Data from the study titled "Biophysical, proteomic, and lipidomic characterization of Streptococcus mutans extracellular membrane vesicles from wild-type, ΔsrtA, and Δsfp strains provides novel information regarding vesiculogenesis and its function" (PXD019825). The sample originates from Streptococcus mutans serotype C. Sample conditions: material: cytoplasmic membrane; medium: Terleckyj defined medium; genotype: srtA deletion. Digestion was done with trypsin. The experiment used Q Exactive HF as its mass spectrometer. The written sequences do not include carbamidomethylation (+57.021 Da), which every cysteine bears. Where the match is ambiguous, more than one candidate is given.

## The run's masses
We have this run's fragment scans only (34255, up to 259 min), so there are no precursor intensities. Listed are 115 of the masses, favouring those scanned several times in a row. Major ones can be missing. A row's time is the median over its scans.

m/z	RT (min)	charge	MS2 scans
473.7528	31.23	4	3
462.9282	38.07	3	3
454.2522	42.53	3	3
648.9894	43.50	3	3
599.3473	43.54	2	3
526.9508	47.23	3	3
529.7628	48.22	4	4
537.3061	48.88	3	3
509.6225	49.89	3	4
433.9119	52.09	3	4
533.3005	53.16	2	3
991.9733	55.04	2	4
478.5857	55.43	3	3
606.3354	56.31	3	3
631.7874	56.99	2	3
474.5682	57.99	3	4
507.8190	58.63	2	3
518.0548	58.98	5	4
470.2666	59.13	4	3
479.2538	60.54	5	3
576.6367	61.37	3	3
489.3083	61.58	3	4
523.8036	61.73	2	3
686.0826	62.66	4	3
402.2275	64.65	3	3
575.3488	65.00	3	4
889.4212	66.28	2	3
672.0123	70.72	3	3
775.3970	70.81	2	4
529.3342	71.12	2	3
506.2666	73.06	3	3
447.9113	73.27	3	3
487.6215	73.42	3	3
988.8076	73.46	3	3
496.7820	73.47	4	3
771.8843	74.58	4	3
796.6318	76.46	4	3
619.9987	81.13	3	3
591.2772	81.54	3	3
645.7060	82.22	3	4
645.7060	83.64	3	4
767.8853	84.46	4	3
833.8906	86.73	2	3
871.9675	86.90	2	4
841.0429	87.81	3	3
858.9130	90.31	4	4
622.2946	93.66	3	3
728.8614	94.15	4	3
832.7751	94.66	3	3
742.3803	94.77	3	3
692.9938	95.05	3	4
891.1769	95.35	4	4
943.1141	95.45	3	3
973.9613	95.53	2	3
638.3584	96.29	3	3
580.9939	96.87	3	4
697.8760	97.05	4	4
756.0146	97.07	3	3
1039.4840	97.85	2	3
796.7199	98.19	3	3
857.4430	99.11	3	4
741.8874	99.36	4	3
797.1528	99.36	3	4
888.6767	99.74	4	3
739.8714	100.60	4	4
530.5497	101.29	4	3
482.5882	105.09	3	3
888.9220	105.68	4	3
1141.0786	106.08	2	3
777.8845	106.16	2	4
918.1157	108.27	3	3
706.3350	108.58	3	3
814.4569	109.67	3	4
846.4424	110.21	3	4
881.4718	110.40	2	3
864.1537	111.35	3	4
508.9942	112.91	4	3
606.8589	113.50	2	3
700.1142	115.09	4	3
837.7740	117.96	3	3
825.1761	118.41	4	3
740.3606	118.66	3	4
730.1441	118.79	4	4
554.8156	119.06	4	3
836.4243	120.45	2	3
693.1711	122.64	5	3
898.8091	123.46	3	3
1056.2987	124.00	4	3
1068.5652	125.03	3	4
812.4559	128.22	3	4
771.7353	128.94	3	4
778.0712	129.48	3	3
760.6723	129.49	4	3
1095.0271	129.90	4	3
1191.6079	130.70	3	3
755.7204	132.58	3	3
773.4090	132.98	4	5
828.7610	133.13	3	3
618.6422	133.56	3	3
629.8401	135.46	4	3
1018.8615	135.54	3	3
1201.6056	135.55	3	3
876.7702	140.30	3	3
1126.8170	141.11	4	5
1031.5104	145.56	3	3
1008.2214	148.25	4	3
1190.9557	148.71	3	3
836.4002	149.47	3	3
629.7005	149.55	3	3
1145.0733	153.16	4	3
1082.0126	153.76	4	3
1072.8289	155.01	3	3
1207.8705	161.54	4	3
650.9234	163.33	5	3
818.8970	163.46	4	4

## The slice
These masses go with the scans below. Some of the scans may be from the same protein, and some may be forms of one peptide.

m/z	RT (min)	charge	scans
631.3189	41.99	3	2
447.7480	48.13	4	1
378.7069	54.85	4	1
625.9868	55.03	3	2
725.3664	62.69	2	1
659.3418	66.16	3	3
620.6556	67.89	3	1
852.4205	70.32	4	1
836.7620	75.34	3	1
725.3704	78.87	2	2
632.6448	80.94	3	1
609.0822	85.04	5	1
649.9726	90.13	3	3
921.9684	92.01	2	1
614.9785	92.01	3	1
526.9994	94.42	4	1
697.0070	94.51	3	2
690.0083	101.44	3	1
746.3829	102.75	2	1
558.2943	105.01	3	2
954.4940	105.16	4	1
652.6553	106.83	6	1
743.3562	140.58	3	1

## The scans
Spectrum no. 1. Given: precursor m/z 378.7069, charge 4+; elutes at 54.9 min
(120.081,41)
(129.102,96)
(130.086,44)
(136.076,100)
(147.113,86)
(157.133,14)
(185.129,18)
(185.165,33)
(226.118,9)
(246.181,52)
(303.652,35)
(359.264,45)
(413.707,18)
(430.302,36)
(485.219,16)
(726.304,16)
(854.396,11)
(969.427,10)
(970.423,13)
Peptide: DKKFDGYDIALVK [99%]
What each peak is: y1 147.113, y2 246.181, y3 359.264, y4 430.302, b7 854.396, b8 969.427, b8(2+) 485.219, y1-18 129.102, y1-17 130.086, b2-18 226.118, int. IA-28 157.133, int. IA 185.129, immonium F 120.081, immonium Y 136.076, b8 isotope 970.423

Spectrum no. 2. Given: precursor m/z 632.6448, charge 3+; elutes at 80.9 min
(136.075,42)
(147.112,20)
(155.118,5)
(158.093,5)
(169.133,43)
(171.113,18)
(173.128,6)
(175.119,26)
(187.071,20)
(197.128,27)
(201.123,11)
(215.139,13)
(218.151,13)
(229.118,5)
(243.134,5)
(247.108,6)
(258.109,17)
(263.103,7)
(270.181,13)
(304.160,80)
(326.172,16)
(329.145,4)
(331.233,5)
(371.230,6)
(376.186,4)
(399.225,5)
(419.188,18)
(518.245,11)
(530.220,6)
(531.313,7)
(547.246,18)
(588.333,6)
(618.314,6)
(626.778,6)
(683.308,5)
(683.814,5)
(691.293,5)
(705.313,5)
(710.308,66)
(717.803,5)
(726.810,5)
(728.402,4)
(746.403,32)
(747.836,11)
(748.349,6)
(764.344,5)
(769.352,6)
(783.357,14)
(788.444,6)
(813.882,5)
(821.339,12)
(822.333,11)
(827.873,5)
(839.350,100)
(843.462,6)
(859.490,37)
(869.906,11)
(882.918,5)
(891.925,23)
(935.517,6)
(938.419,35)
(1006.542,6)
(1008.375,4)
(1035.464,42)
Peptide: IGVVTVLEGENTDEALAK and a calcium ion in place of two protons (+37.947 Da), position not fixed by the fragments [40%]
What each peak is: y1 147.112, y2 218.151, y3 331.233, y5 531.313, y14(2+) 764.344, y15(2+) 813.882, y17(2+) 891.925, b2 171.113, b3 270.181, y2-17 201.123, y13-17(2+) 705.313, y17-18(2+) 882.918

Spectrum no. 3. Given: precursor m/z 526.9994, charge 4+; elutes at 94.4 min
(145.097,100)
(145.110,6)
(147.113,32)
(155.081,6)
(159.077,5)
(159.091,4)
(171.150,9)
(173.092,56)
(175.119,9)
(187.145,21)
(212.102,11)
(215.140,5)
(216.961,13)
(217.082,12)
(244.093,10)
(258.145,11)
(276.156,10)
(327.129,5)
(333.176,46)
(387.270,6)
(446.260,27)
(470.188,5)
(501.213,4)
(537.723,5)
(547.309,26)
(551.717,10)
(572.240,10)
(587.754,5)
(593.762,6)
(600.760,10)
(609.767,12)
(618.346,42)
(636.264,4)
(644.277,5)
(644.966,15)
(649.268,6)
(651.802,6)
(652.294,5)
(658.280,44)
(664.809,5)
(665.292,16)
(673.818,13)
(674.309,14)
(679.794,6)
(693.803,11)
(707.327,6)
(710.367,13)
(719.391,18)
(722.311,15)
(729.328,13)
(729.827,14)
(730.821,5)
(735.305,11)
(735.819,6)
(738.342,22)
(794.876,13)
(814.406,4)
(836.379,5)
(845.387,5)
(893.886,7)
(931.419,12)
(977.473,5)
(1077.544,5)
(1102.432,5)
Peptide: TAAGDTLEAAYVNATATIGEK and a calcium ion in place of two protons (+37.947 Da), position not fixed by the fragments [90%]
What each peak is: y1 147.113, y2 276.156, y3 333.176, y4 446.260, y5 547.309, y6 618.346, y7 719.391, y14(2+) 738.342, y15(2+) 794.876, y18(2+) 931.419, b2 173.092, b11 1102.432, y2-18 258.145, y14-18(2+) 729.328, y14-17(2+) 729.827, b2-18 155.081, a2 145.097, int. TL-28 187.145, int. TL 215.140, int. DT 217.082, int. AGD 244.093

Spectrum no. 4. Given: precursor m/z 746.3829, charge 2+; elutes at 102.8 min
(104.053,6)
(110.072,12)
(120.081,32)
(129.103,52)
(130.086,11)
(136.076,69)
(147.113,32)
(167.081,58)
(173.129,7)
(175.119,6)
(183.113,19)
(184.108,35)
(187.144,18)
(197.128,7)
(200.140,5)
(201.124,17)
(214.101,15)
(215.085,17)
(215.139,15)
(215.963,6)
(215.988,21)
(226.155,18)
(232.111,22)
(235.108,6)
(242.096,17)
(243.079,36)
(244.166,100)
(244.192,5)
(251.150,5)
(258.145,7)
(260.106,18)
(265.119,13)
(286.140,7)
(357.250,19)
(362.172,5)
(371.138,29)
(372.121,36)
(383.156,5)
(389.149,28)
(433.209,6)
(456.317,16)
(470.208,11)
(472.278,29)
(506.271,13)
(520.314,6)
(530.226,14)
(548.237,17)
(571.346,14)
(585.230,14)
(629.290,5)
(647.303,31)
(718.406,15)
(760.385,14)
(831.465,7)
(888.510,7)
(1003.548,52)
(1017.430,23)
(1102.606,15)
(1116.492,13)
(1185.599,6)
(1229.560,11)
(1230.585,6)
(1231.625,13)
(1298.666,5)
Peptide: no reliable match

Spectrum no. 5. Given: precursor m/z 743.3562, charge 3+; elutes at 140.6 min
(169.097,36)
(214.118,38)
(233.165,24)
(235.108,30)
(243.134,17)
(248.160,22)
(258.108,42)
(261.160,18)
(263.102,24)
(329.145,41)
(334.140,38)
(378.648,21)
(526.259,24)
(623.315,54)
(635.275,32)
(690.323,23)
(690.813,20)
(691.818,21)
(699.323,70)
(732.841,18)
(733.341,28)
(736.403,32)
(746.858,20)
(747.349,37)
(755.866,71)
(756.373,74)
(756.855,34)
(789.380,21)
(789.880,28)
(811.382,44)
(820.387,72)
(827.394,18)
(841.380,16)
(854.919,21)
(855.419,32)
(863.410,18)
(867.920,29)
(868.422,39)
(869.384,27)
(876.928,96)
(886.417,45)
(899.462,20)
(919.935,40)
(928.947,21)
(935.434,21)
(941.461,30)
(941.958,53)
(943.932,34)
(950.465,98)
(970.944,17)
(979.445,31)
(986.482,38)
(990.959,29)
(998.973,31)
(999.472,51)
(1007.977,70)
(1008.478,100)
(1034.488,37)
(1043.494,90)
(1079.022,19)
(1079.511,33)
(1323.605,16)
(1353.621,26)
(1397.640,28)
Peptide: FLDEYLDRPNDGM(ox)IEKTR [40%]
What each peak is: y9 1079.511, b2 261.160, b8-18 1034.488, a2 233.165

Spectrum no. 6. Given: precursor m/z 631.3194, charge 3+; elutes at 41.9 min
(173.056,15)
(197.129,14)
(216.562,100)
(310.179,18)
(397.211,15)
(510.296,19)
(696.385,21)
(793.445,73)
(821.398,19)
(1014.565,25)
Peptide: QLAM(ox)HVAAM(ox)NPSVLSYK [90%]
What each peak is: y2 310.179, y3 397.211, y4 510.296, y6 696.385, y7 793.445, b8-17 821.398

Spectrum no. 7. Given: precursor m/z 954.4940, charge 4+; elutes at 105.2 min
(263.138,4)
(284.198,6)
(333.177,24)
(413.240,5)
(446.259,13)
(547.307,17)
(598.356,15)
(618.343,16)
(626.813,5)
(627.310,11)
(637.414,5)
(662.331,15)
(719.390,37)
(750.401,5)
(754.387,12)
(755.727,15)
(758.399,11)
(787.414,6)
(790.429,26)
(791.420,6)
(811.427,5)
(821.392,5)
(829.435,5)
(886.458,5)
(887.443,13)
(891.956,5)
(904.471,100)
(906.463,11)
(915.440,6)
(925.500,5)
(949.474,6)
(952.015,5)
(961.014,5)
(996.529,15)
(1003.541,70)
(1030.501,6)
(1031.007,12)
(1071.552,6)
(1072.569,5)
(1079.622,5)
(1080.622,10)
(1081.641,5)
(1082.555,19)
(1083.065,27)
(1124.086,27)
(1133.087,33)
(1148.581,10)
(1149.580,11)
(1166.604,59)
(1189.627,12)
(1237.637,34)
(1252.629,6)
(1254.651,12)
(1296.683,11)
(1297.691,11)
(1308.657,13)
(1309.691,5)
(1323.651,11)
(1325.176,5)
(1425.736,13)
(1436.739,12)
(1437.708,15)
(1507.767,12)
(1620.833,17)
Relative to scan 3, this peptide measures about 1709.98 Da heavier. Shared peaks include scan 3's y3, y4, y5, y6 and y7.
Peptide: VIAEGKPANNEEALALKTAAGDTLEAAYVNATATIGEK [99%]
What each peak is: y3 333.177, y4 446.259, y5 547.307, y6 618.343, y7 719.390, y8 790.429, y9 904.471, y10 1003.541, y11 1166.604, y12 1237.637, y13 1308.657, y14 1437.708, b3 284.198, b4 413.240, b6 598.356, b12 1252.629, b12(2+) 626.813, b13 1323.651, b13(2+) 662.331, b14 1436.739, b15 1507.767, b15(2+) 754.387, b16 1620.833, b18(2+) 925.500, b19(2+) 961.014, b20(2+) 996.529, b22(2+) 1082.555, b23(2+) 1133.087, b23(3+) 755.727, b24(2+) 1189.627, b27(2+) 1325.176, y9-18 886.458, y9-17 887.443, y11-18 1148.581, y11-17 1149.580, b19-18(2+) 952.015, b23-18(2+) 1124.086, int. YV 263.138, b22(2+) isotope 1083.065

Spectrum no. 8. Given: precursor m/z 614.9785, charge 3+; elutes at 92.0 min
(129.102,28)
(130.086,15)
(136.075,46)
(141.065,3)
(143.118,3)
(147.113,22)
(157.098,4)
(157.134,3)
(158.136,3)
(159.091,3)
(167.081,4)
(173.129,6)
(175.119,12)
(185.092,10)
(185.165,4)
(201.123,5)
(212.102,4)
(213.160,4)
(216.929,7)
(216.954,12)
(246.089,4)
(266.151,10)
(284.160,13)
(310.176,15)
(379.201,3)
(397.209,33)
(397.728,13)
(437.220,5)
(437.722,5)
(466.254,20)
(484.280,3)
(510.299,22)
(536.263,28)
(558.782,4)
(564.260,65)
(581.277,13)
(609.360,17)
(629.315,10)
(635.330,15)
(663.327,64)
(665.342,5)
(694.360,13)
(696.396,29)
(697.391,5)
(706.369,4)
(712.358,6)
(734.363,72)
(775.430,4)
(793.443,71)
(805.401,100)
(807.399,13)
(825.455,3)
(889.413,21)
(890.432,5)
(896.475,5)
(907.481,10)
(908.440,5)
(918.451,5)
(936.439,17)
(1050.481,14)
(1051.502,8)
Against scan 6, this peptide measures about 49.02 Da lighter. Shared peaks include that scan's y2, y3, y4, y6 and y7.
Peptide: (pyro)-QLAMHVAAMNPSVLSYK [99%]
What each peak is: y1 147.113, y2 310.176, y3 397.209, y4 510.299, y5 609.360, y6 696.396, y7 793.443, y8 907.481, b5 564.260, b6 663.327, b7 734.363, b8 805.401, b9 936.439, b10 1050.481, y1-18 129.102, y1-17 130.086, y3-18 379.201, y7-18 775.430, a5 536.263, a6 635.330, a7 706.369, int. PS-28 157.098, int. PS-18 167.081, int. LS-28 173.129, int. PS 185.092, int. VL-28 185.165, int. LS 201.123, int. NP 212.102, int. VL 213.160, int. MN 246.089, int. PSV-18 266.151, int. PSV 284.160, immonium Y 136.075

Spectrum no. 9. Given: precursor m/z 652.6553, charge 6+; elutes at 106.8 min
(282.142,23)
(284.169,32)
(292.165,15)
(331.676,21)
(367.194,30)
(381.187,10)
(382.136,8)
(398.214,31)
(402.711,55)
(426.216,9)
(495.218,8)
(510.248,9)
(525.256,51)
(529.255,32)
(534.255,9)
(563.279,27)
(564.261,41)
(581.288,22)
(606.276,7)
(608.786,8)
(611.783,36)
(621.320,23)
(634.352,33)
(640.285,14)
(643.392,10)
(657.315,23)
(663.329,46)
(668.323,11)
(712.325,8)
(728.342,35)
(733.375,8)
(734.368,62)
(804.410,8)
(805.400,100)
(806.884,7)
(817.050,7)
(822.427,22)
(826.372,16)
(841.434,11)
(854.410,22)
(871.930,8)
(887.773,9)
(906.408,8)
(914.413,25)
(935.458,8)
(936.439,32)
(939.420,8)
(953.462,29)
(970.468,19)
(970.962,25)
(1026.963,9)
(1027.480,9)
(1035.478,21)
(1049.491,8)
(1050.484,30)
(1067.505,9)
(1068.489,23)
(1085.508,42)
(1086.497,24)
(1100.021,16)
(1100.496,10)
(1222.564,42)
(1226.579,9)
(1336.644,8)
Peptide: QLAMHVAAMNPSVLSYKELSEEFIHDELAQMNHK [99%]
What each peak is: y2 284.169, y3 398.214, y4 529.255, y5 657.315, y6 728.342, y7 841.434, y8 970.468, y9 1085.508, y10 1222.564, y10(2+) 611.783, y11(2+) 668.323, y15(2+) 914.413, y16(2+) 970.962, y17(2+) 1035.478, y21(3+) 854.410, b5 581.288, b8 822.427, b9 953.462, b10 1067.505, b10(2+) 534.255, y3-17 381.187, y5-17 640.285, y9-17 1068.489, y17-17(2+) 1026.963, b4-18 426.216, b5-18 563.279, b5-17 564.261, b5-18(2+) 282.142, b6-17 663.329, b6-18(2+) 331.676, b7-18 733.375, b7-17 734.368, b7-18(2+) 367.194, b8-18 804.410, b8-17 805.400, b8-18(2+) 402.711, b9-18 935.458, b9-17 936.439, b10-18 1049.491, b10-17 1050.484, b10-18(2+) 525.256, b24-17(2+) 1336.644, int. YK 292.165, int. HDE 382.136, int. IHDE 495.218

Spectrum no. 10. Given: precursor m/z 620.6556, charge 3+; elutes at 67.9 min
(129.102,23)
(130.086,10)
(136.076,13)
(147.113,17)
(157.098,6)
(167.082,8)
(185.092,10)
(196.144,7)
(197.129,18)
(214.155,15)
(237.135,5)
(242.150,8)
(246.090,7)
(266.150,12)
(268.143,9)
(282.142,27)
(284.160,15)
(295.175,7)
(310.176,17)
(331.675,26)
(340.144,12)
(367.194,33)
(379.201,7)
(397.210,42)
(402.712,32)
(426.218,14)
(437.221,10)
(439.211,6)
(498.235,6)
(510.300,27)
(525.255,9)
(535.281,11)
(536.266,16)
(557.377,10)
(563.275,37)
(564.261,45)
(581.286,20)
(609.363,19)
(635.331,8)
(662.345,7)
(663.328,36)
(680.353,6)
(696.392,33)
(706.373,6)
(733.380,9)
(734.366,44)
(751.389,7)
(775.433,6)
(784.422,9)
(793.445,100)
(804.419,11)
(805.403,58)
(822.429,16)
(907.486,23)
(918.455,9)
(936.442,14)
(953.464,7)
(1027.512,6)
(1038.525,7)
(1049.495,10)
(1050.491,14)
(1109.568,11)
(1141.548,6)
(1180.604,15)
Compared with scan 8, the neutral mass is about 17.03 Da heavier. Shared peaks include that scan's y1, y2, y3, y5, y6, y7 and y8. Moved by the same mass: scan 8's b5 to 581.286, b6 to 680.353, b7 to 751.389, b8 to 822.429, b9 to 953.464.
Peptide: QLAMHVAAMNPSVLSYK [99%]
What each peak is: y1 147.113, y2 310.176, y3 397.210, y5 609.363, y6 696.392, y7 793.445, y8 907.486, y9 1038.525, y10 1109.568, y11 1180.604, b2 242.150, b5 581.286, b6 680.353, b7 751.389, b8 822.429, b9 953.464, y1-18 129.102, y1-17 130.086, y3-18 379.201, y7-18 775.433, b3-18 295.175, b4-18 426.218, b5-18 563.275, b5-17 564.261, b5-18(2+) 282.142, b6-18 662.345, b6-17 663.328, b6-18(2+) 331.675, b7-18 733.380, b7-17 734.366, b7-18(2+) 367.194, b8-18 804.419, b8-17 805.403, b8-18(2+) 402.712, b9-17 936.442, b10-18 1049.495, b10-17 1050.491, b10-18(2+) 525.255, a2 214.155, int. PS-28 157.098, int. PS-18 167.082, int. PS 185.092, int. HV 237.135, int. MN 246.090, int. PSV-18 266.150, int. PSV 284.160, int. AMH 340.144, int. AMHV 439.211, immonium Y 136.076

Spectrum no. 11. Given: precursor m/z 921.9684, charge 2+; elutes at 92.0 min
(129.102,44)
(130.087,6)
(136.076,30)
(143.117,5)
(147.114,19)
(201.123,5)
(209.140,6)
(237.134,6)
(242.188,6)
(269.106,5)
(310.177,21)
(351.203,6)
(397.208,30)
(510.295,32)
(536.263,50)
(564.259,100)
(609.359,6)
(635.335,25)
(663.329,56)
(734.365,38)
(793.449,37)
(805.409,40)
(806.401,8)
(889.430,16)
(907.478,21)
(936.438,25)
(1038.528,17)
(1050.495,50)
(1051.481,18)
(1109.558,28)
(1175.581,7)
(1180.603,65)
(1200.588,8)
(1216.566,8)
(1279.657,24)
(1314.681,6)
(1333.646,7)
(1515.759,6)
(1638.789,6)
The same neutral mass as scan 8, in a different charge state and at about the same time. The peaks in common include that scan's b10, y1, y2, y3, y4, y5, y7 and y8.
Peptide: (pyro)-QLAMHVAAMNPSVLSYK [99%]
What each peak is: y1 147.114, y2 310.177, y3 397.208, y4 510.295, y5 609.359, y7 793.449, y8 907.478, y9 1038.528, y10 1109.558, y11 1180.603, y12 1279.657, b5 564.259, b6 663.329, b7 734.365, b8 805.409, b9 936.438, b10 1050.495, b13 1333.646, y1-18 129.102, y1-17 130.087, b12-18 1216.566, b15-18 1515.759, a5 536.263, a6 635.335, int. LS 201.123, int. HV-28 209.140, int. HV 237.134, int. MH 269.106, immonium Y 136.076

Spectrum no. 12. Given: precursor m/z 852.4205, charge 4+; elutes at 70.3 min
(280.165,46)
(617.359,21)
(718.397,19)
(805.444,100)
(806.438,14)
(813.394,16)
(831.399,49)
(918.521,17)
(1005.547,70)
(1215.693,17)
Peptide: AQQSSSSQSNNNQPPKFEMTPISLSTAQTVAK [60%]
What each peak is: y6 617.359, y7 718.397, y8 805.444, y9 918.521, y10 1005.547, y12 1215.693

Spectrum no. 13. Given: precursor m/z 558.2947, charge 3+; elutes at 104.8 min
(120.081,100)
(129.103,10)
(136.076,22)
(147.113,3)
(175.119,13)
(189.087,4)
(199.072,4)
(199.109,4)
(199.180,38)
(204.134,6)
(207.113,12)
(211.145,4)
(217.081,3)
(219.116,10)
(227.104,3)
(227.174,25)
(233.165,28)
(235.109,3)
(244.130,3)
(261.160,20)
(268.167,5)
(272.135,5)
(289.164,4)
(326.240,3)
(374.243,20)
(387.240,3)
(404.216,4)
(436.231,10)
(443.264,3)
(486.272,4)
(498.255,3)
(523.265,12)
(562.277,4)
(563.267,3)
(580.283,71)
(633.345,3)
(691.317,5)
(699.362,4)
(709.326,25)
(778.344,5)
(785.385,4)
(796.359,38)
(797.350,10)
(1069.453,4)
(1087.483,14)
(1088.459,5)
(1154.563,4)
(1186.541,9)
Peptide: ILFIVGSFSEGSFNR [99%]
What each peak is: y1 175.119, y2 289.164, y3 436.231, y4 523.265, y5 580.283, y6 709.326, y7 796.359, y10 1087.483, y11 1186.541, b2 227.174, b3 374.243, y2-17 272.135, y5-18 562.277, y6-18 691.317, y7-18 778.344, a2 199.180, int. SE-28 189.087, int. SE-18 199.072, int. SF-28 207.113, int. SE 217.081, int. LF-28 233.165, int. SF 235.109, int. VGS 244.130, int. LF 261.160, immonium F 120.081

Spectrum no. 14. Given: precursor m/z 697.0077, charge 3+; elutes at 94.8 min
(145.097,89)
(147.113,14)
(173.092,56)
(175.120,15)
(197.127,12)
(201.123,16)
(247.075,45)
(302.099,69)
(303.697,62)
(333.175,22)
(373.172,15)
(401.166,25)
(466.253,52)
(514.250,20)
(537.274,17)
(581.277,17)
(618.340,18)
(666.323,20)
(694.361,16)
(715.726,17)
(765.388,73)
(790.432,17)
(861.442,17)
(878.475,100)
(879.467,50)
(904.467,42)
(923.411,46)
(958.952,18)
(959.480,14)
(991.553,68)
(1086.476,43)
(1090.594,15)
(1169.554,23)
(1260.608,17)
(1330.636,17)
Peptide: TAAGDTLEAAYVNATATIGEK with a sodium ion in place of a proton (+21.982 Da); the site is not settled [40%]
What each peak is: y1 147.113, y3 333.175, y6 618.340, y8 790.432, y9 904.467, y19(2+) 958.952, b2 173.092, b10 923.411, b11 1086.476, a2 145.097

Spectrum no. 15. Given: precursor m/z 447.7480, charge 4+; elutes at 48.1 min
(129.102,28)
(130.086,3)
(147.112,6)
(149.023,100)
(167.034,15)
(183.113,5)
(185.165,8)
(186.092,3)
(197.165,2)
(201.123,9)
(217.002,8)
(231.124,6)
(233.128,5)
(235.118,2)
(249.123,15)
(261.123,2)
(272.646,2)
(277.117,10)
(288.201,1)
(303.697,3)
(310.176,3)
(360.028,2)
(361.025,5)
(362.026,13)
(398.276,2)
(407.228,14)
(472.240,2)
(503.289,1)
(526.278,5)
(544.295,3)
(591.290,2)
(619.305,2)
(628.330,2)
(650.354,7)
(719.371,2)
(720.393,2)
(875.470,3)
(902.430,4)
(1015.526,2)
Peptide: FEVIGVKLDDKHPYK [99%]
What each peak is: y1 147.112, y2 310.176, y3 407.228, y4 544.295, y4(2+) 272.646, y7 902.430, y8 1015.526, y11(2+) 650.354, b2 277.117, y1-18 129.102, y1-17 130.086, y4-18 526.278, a2 249.123, int. IGVK 398.276, int. KLDD 472.240

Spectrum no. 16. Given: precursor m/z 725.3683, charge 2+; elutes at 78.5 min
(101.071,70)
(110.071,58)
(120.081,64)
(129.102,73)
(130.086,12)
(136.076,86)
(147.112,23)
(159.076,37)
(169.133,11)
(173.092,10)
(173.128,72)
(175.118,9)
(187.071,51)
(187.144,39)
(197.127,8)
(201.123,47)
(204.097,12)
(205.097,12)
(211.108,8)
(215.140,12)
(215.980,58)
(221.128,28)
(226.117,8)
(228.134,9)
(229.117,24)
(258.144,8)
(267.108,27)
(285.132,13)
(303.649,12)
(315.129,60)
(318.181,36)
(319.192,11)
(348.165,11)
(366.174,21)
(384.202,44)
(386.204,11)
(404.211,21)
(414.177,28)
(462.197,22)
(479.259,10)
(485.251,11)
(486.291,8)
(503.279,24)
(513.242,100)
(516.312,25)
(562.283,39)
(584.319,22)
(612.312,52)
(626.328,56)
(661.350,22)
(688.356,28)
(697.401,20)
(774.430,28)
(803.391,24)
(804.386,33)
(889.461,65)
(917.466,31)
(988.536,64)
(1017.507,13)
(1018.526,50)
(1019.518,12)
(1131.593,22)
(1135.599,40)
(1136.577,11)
Peptide: N(deam)AQFVDLVNETAK [98%]
What each peak is: y1 147.112, y5 562.283, y6 661.350, y7 774.430, y8 889.461, y9 988.536, y10 1135.599, b2 187.071, b3 315.129, b4 462.197, y1-18 129.102, y1-17 130.086, y2-17 201.123, a2 159.076, immonium Q 101.071, immonium F 120.081

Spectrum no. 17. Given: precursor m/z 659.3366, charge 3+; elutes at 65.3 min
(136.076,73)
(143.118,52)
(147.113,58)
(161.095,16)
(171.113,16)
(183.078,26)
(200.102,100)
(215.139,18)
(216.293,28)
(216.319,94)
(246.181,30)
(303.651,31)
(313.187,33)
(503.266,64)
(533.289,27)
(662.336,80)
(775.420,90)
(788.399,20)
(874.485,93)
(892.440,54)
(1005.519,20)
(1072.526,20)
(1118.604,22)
Peptide: GITSQTADNDVVIESDLAK [90%]
What each peak is: y1 147.113, y5 533.289, y6 662.336, y7 775.420, y8 874.485, b2 171.113, a2 143.118

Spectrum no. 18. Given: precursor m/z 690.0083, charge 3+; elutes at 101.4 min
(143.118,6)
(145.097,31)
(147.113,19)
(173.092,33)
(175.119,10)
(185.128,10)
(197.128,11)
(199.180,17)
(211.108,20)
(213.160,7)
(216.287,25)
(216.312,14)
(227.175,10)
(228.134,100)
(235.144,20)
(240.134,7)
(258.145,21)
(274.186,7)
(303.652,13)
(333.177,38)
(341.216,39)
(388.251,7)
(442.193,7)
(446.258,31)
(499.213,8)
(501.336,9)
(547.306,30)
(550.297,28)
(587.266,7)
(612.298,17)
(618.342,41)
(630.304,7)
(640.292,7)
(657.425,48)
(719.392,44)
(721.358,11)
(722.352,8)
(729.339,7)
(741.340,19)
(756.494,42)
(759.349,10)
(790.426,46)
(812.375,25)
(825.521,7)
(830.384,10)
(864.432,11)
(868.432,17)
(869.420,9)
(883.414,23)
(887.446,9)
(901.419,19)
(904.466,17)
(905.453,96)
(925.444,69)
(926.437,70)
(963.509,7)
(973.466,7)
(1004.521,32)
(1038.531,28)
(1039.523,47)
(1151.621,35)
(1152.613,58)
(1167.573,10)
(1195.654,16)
Against scan 3, the neutral mass is about 36.97 Da lighter. Shared peaks include scan 3's b2, y1, y3, y4, y5, y6 and y7.
Peptide: TAAGDTLEAAYVN(deam)ATATIGEK [98%]
What each peak is: y1 147.113, y3 333.177, y4 446.258, y5 547.306, y6 618.342, y7 719.392, y8 790.426, y9 905.453, y10 1004.521, y11 1167.573, b2 173.092, b7 630.304, b8 759.349, b9 830.384, b10 901.419, y2-18 258.145, y9-18 887.446, b6-18 499.213, b7-18 612.298, b8-18 741.340, b9-18 812.375, b10-18 883.414, a2 145.097

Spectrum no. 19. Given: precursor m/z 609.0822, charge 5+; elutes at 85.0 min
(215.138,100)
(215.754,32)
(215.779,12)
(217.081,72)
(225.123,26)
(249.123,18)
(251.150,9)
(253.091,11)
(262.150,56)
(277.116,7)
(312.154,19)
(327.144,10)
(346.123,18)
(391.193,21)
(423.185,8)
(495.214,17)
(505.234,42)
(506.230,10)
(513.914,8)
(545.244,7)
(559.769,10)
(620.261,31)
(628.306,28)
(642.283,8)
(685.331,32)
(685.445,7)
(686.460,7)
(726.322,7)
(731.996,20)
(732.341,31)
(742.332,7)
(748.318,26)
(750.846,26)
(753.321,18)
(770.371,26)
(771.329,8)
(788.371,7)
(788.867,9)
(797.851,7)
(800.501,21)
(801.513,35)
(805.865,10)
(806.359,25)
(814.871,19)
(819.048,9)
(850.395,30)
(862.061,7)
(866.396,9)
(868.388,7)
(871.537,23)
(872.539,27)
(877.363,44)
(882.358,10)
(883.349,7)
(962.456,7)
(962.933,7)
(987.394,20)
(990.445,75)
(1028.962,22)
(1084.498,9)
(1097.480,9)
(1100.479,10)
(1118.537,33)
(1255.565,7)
Peptide: ELSEEFIHDELAQMNHKIEQDNESR [99%]
What each peak is: y2 262.150, y3 391.193, y4 505.234, y5 620.261, y6 748.318, y7 877.363, y8 990.445, y9 1118.537, y9(2+) 559.769, y10(2+) 628.306, y11(2+) 685.331, y12(2+) 750.846, y13(2+) 814.871, y14(2+) 850.395, y17(2+) 1028.962, y18(2+) 1097.480, y18(3+) 731.996, b9 1100.479, y12-17(2+) 742.332, y13-18(2+) 805.865, y13-17(2+) 806.359, y16-18(2+) 962.456, y16-17(2+) 962.933, b2-18 225.123, b3-18 312.154, a2 215.138, int. SE 217.081, int. EF-28 249.123, int. IH 251.150, int. HD 253.091, int. EF 277.116, int. SEE 346.123, int. IHDE 495.214

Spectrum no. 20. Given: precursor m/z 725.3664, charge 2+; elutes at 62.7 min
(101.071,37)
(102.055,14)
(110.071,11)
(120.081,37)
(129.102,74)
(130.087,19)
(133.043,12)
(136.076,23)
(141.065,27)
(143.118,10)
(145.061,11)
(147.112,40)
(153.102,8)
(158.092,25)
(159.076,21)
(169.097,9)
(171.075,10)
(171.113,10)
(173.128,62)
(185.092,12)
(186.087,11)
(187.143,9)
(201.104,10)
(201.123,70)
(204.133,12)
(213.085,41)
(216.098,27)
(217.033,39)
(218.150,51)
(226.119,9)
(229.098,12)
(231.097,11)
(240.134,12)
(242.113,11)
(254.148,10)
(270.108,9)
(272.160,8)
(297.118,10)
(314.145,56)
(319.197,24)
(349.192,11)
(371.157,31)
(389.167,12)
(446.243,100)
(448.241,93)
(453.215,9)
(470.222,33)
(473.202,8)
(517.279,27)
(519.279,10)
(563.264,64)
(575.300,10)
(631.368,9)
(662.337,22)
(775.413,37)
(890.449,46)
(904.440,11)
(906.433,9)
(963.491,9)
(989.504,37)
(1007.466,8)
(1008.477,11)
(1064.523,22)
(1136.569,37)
Peptide: NAQFVDLVN(deam)ETAK [99%]
What each peak is: y1 147.112, y2 218.150, y3 319.197, y4 448.241, y5 563.264, y6 662.337, y7 775.413, y8 890.449, y9 989.504, y10 1136.569, b2 186.087, b3 314.145, y1-18 129.102, y1-17 130.087, y2-17 201.123, b3-17 297.118, a2 158.092, int. ET-18 213.085, int. ET 231.097, immonium Q 101.071, immonium E 102.055, immonium F 120.081

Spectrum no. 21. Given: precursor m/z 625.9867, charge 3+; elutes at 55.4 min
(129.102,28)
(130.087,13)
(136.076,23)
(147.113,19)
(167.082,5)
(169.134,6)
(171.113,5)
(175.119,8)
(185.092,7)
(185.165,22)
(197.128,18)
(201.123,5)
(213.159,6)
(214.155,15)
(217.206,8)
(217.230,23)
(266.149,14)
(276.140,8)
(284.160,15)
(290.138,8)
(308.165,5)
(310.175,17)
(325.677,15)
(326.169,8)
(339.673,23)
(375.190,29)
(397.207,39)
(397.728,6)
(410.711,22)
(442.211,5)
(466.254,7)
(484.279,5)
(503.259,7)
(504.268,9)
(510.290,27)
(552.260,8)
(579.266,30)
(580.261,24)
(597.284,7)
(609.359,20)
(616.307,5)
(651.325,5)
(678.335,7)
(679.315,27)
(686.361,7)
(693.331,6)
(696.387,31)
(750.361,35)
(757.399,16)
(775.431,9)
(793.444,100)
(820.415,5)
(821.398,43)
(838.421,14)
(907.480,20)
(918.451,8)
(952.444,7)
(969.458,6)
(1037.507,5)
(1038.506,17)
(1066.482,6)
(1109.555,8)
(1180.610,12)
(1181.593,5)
Compared with scan 6, this peptide measures about 16.00 Da lighter. Shared peaks include that scan's y2, y3, y4, y6 and y7.
Peptide: QLAM(ox)HVAAMNPSVLSYK [99%]
What each peak is: y1 147.113, y2 310.175, y3 397.207, y4 510.290, y5 609.359, y6 696.387, y7 793.444, y8 907.480, y10 1109.555, y11 1180.610, b5 597.284, b8 838.421, b9 969.458, y1-18 129.102, y1-17 130.087, y7-18 775.431, b4-18 442.211, b5-18 579.266, b5-17 580.261, b5-18(2+) 290.138, b6-18 678.335, b6-17 679.315, b6-18(2+) 339.673, b7-17 750.361, b7-18(2+) 375.190, b8-18 820.415, b8-17 821.398, b8-18(2+) 410.711, b9-17 952.444, b10-17 1066.482, a2 214.155, int. PS-18 167.082, int. VA 171.113, int. PS 185.092, int. VL-28 185.165, int. LS 201.123, int. VL 213.159, int. PSV-18 266.149, int. PSV 284.160, int. PSVLS 484.279, immonium Y 136.076

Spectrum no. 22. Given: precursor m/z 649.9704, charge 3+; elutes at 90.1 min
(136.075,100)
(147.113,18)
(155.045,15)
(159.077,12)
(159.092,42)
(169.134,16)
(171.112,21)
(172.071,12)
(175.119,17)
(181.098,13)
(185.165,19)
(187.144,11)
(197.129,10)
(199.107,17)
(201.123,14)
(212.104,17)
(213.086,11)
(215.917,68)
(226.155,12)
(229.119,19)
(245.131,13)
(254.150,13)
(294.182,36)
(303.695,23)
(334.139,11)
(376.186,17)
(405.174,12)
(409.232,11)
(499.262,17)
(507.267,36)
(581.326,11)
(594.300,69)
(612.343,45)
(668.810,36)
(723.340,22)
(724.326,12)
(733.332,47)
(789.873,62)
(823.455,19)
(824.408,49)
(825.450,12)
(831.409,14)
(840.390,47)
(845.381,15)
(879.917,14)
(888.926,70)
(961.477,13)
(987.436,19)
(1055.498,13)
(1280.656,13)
Peptide: not identified

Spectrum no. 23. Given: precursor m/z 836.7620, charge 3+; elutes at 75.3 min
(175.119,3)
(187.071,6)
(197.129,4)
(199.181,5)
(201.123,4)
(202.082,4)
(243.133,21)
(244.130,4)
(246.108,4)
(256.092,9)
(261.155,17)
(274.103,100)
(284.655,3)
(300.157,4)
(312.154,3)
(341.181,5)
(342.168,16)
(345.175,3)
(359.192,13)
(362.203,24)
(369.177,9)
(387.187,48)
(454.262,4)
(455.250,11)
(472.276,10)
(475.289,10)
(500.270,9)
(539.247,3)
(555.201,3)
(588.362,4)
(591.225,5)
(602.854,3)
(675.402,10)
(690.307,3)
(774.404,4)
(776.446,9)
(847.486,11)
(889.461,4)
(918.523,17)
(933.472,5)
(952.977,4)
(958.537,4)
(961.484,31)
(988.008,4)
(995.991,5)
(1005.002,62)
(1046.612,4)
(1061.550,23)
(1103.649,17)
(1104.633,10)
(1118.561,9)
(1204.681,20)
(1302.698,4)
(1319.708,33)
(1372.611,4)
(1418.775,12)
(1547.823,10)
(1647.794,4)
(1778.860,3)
Peptide: SGELLSGSTEEVDTGKAATSLLTNK [99%]
What each peak is: y2 261.155, y3 362.203, y4 475.289, y5 588.362, y6 675.402, y7 776.446, y8 847.486, y9 918.523, y10 1046.612, y11 1103.649, y12 1204.681, y12(2+) 602.854, y13 1319.708, y14 1418.775, y15 1547.823, y15(2+) 774.404, y17(2+) 889.461, y19(2+) 961.484, y20(2+) 1005.002, y21(2+) 1061.550, b3 274.103, b4 387.187, b5 500.270, y2-17 244.130, y3-17 345.175, y13-17 1302.698, y19-17(2+) 952.977, y20-18(2+) 995.991, b3-18 256.092, b4-18 369.177, a3 246.108, a4 359.192, a5 472.276, int. GE 187.071, int. LS 201.123, int. EL 243.133, int. GEL 300.157

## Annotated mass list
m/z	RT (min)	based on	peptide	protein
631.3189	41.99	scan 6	QLAM(ox)HVAAM(ox)NPSVLSYK	tsf
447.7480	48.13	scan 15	FEVIGVKLDDKHPYK	DUF4230 domain-containing protein (A0AAX1K285)
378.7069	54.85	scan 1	DKKFDGYDIALVK	Transporter substrate-binding domain-containing protein (A0AAX1JZT6)
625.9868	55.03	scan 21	QLAM(ox)HVAAMNPSVLSYK	tsf
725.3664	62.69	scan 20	NAQFVDLVN(deam)ETAK	tsf
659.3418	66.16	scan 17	GITSQTADNDVVIESDLAK	ABC transporter permease (A0AAX1K4W8)
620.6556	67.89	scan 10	QLAMHVAAMNPSVLSYK	tsf
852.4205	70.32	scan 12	AQQSSSSQSNNNQPPKFEMTPISLSTAQTVAK (uncertain)	ABC transporter permease (A0AAX1K4W8), if the peptide is right
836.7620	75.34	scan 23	SGELLSGSTEEVDTGKAATSLLTNK	DUF4230 domain-containing protein (A0AAX1K285)
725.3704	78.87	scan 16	N(deam)AQFVDLVNETAK	tsf
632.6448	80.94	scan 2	IGVVTVLEGENTDEALAK with a calcium ion in place of two protons (+37.947 Da) (unlocalised) (only a guess)	a variant or close relative of tsf, if the peptide is right
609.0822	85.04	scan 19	ELSEEFIHDELAQMNHKIEQDNESR	tsf
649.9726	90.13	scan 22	unknown	-
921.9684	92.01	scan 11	(pyro)-QLAMHVAAMNPSVLSYK	tsf
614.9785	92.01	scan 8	(pyro)-QLAMHVAAMNPSVLSYK	tsf
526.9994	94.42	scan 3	TAAGDTLEAAYVNATATIGEK plus a calcium ion in place of two protons (+37.947 Da), site not determined	tsf
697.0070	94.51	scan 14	TAAGDTLEAAYVNATATIGEK and a sodium ion in place of a proton (+21.982 Da), position not fixed by the fragments (only a guess)	tsf, if the peptide is right
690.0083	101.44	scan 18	TAAGDTLEAAYVN(deam)ATATIGEK	tsf
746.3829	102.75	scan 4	unknown	-
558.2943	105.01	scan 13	ILFIVGSFSEGSFNR	NADPH-dependent FMN reductase-like domain-containing protein (Q8DWD8)
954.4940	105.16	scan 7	VIAEGKPANNEEALALKTAAGDTLEAAYVNATATIGEK	tsf
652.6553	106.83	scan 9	QLAMHVAAMNPSVLSYKELSEEFIHDELAQMNHK	tsf
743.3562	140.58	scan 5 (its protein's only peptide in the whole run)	FLDEYLDRPNDGM(ox)IEKTR (only a guess)	Type I restriction enzyme endonuclease subunit (Q8DUM2), if the peptide is right (rests on one peptide)

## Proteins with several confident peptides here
- Scans 3, 6, 7, 8, 9, 10, 11, 16, 18, 19, 20 and 21: 6 peptides of Elongation factor Ts (tsf, Q8DS12). These scans cover residues 86-136 and 181-222 of its 348 residues. Scans 2 and 14 may belong here too.
- Scans 15 and 23: 2 peptides of DUF4230 domain-containing protein (IGS65_009365, A0AAX1K285). These scans cover residues 122-136 and 141-165 of its 205 residues.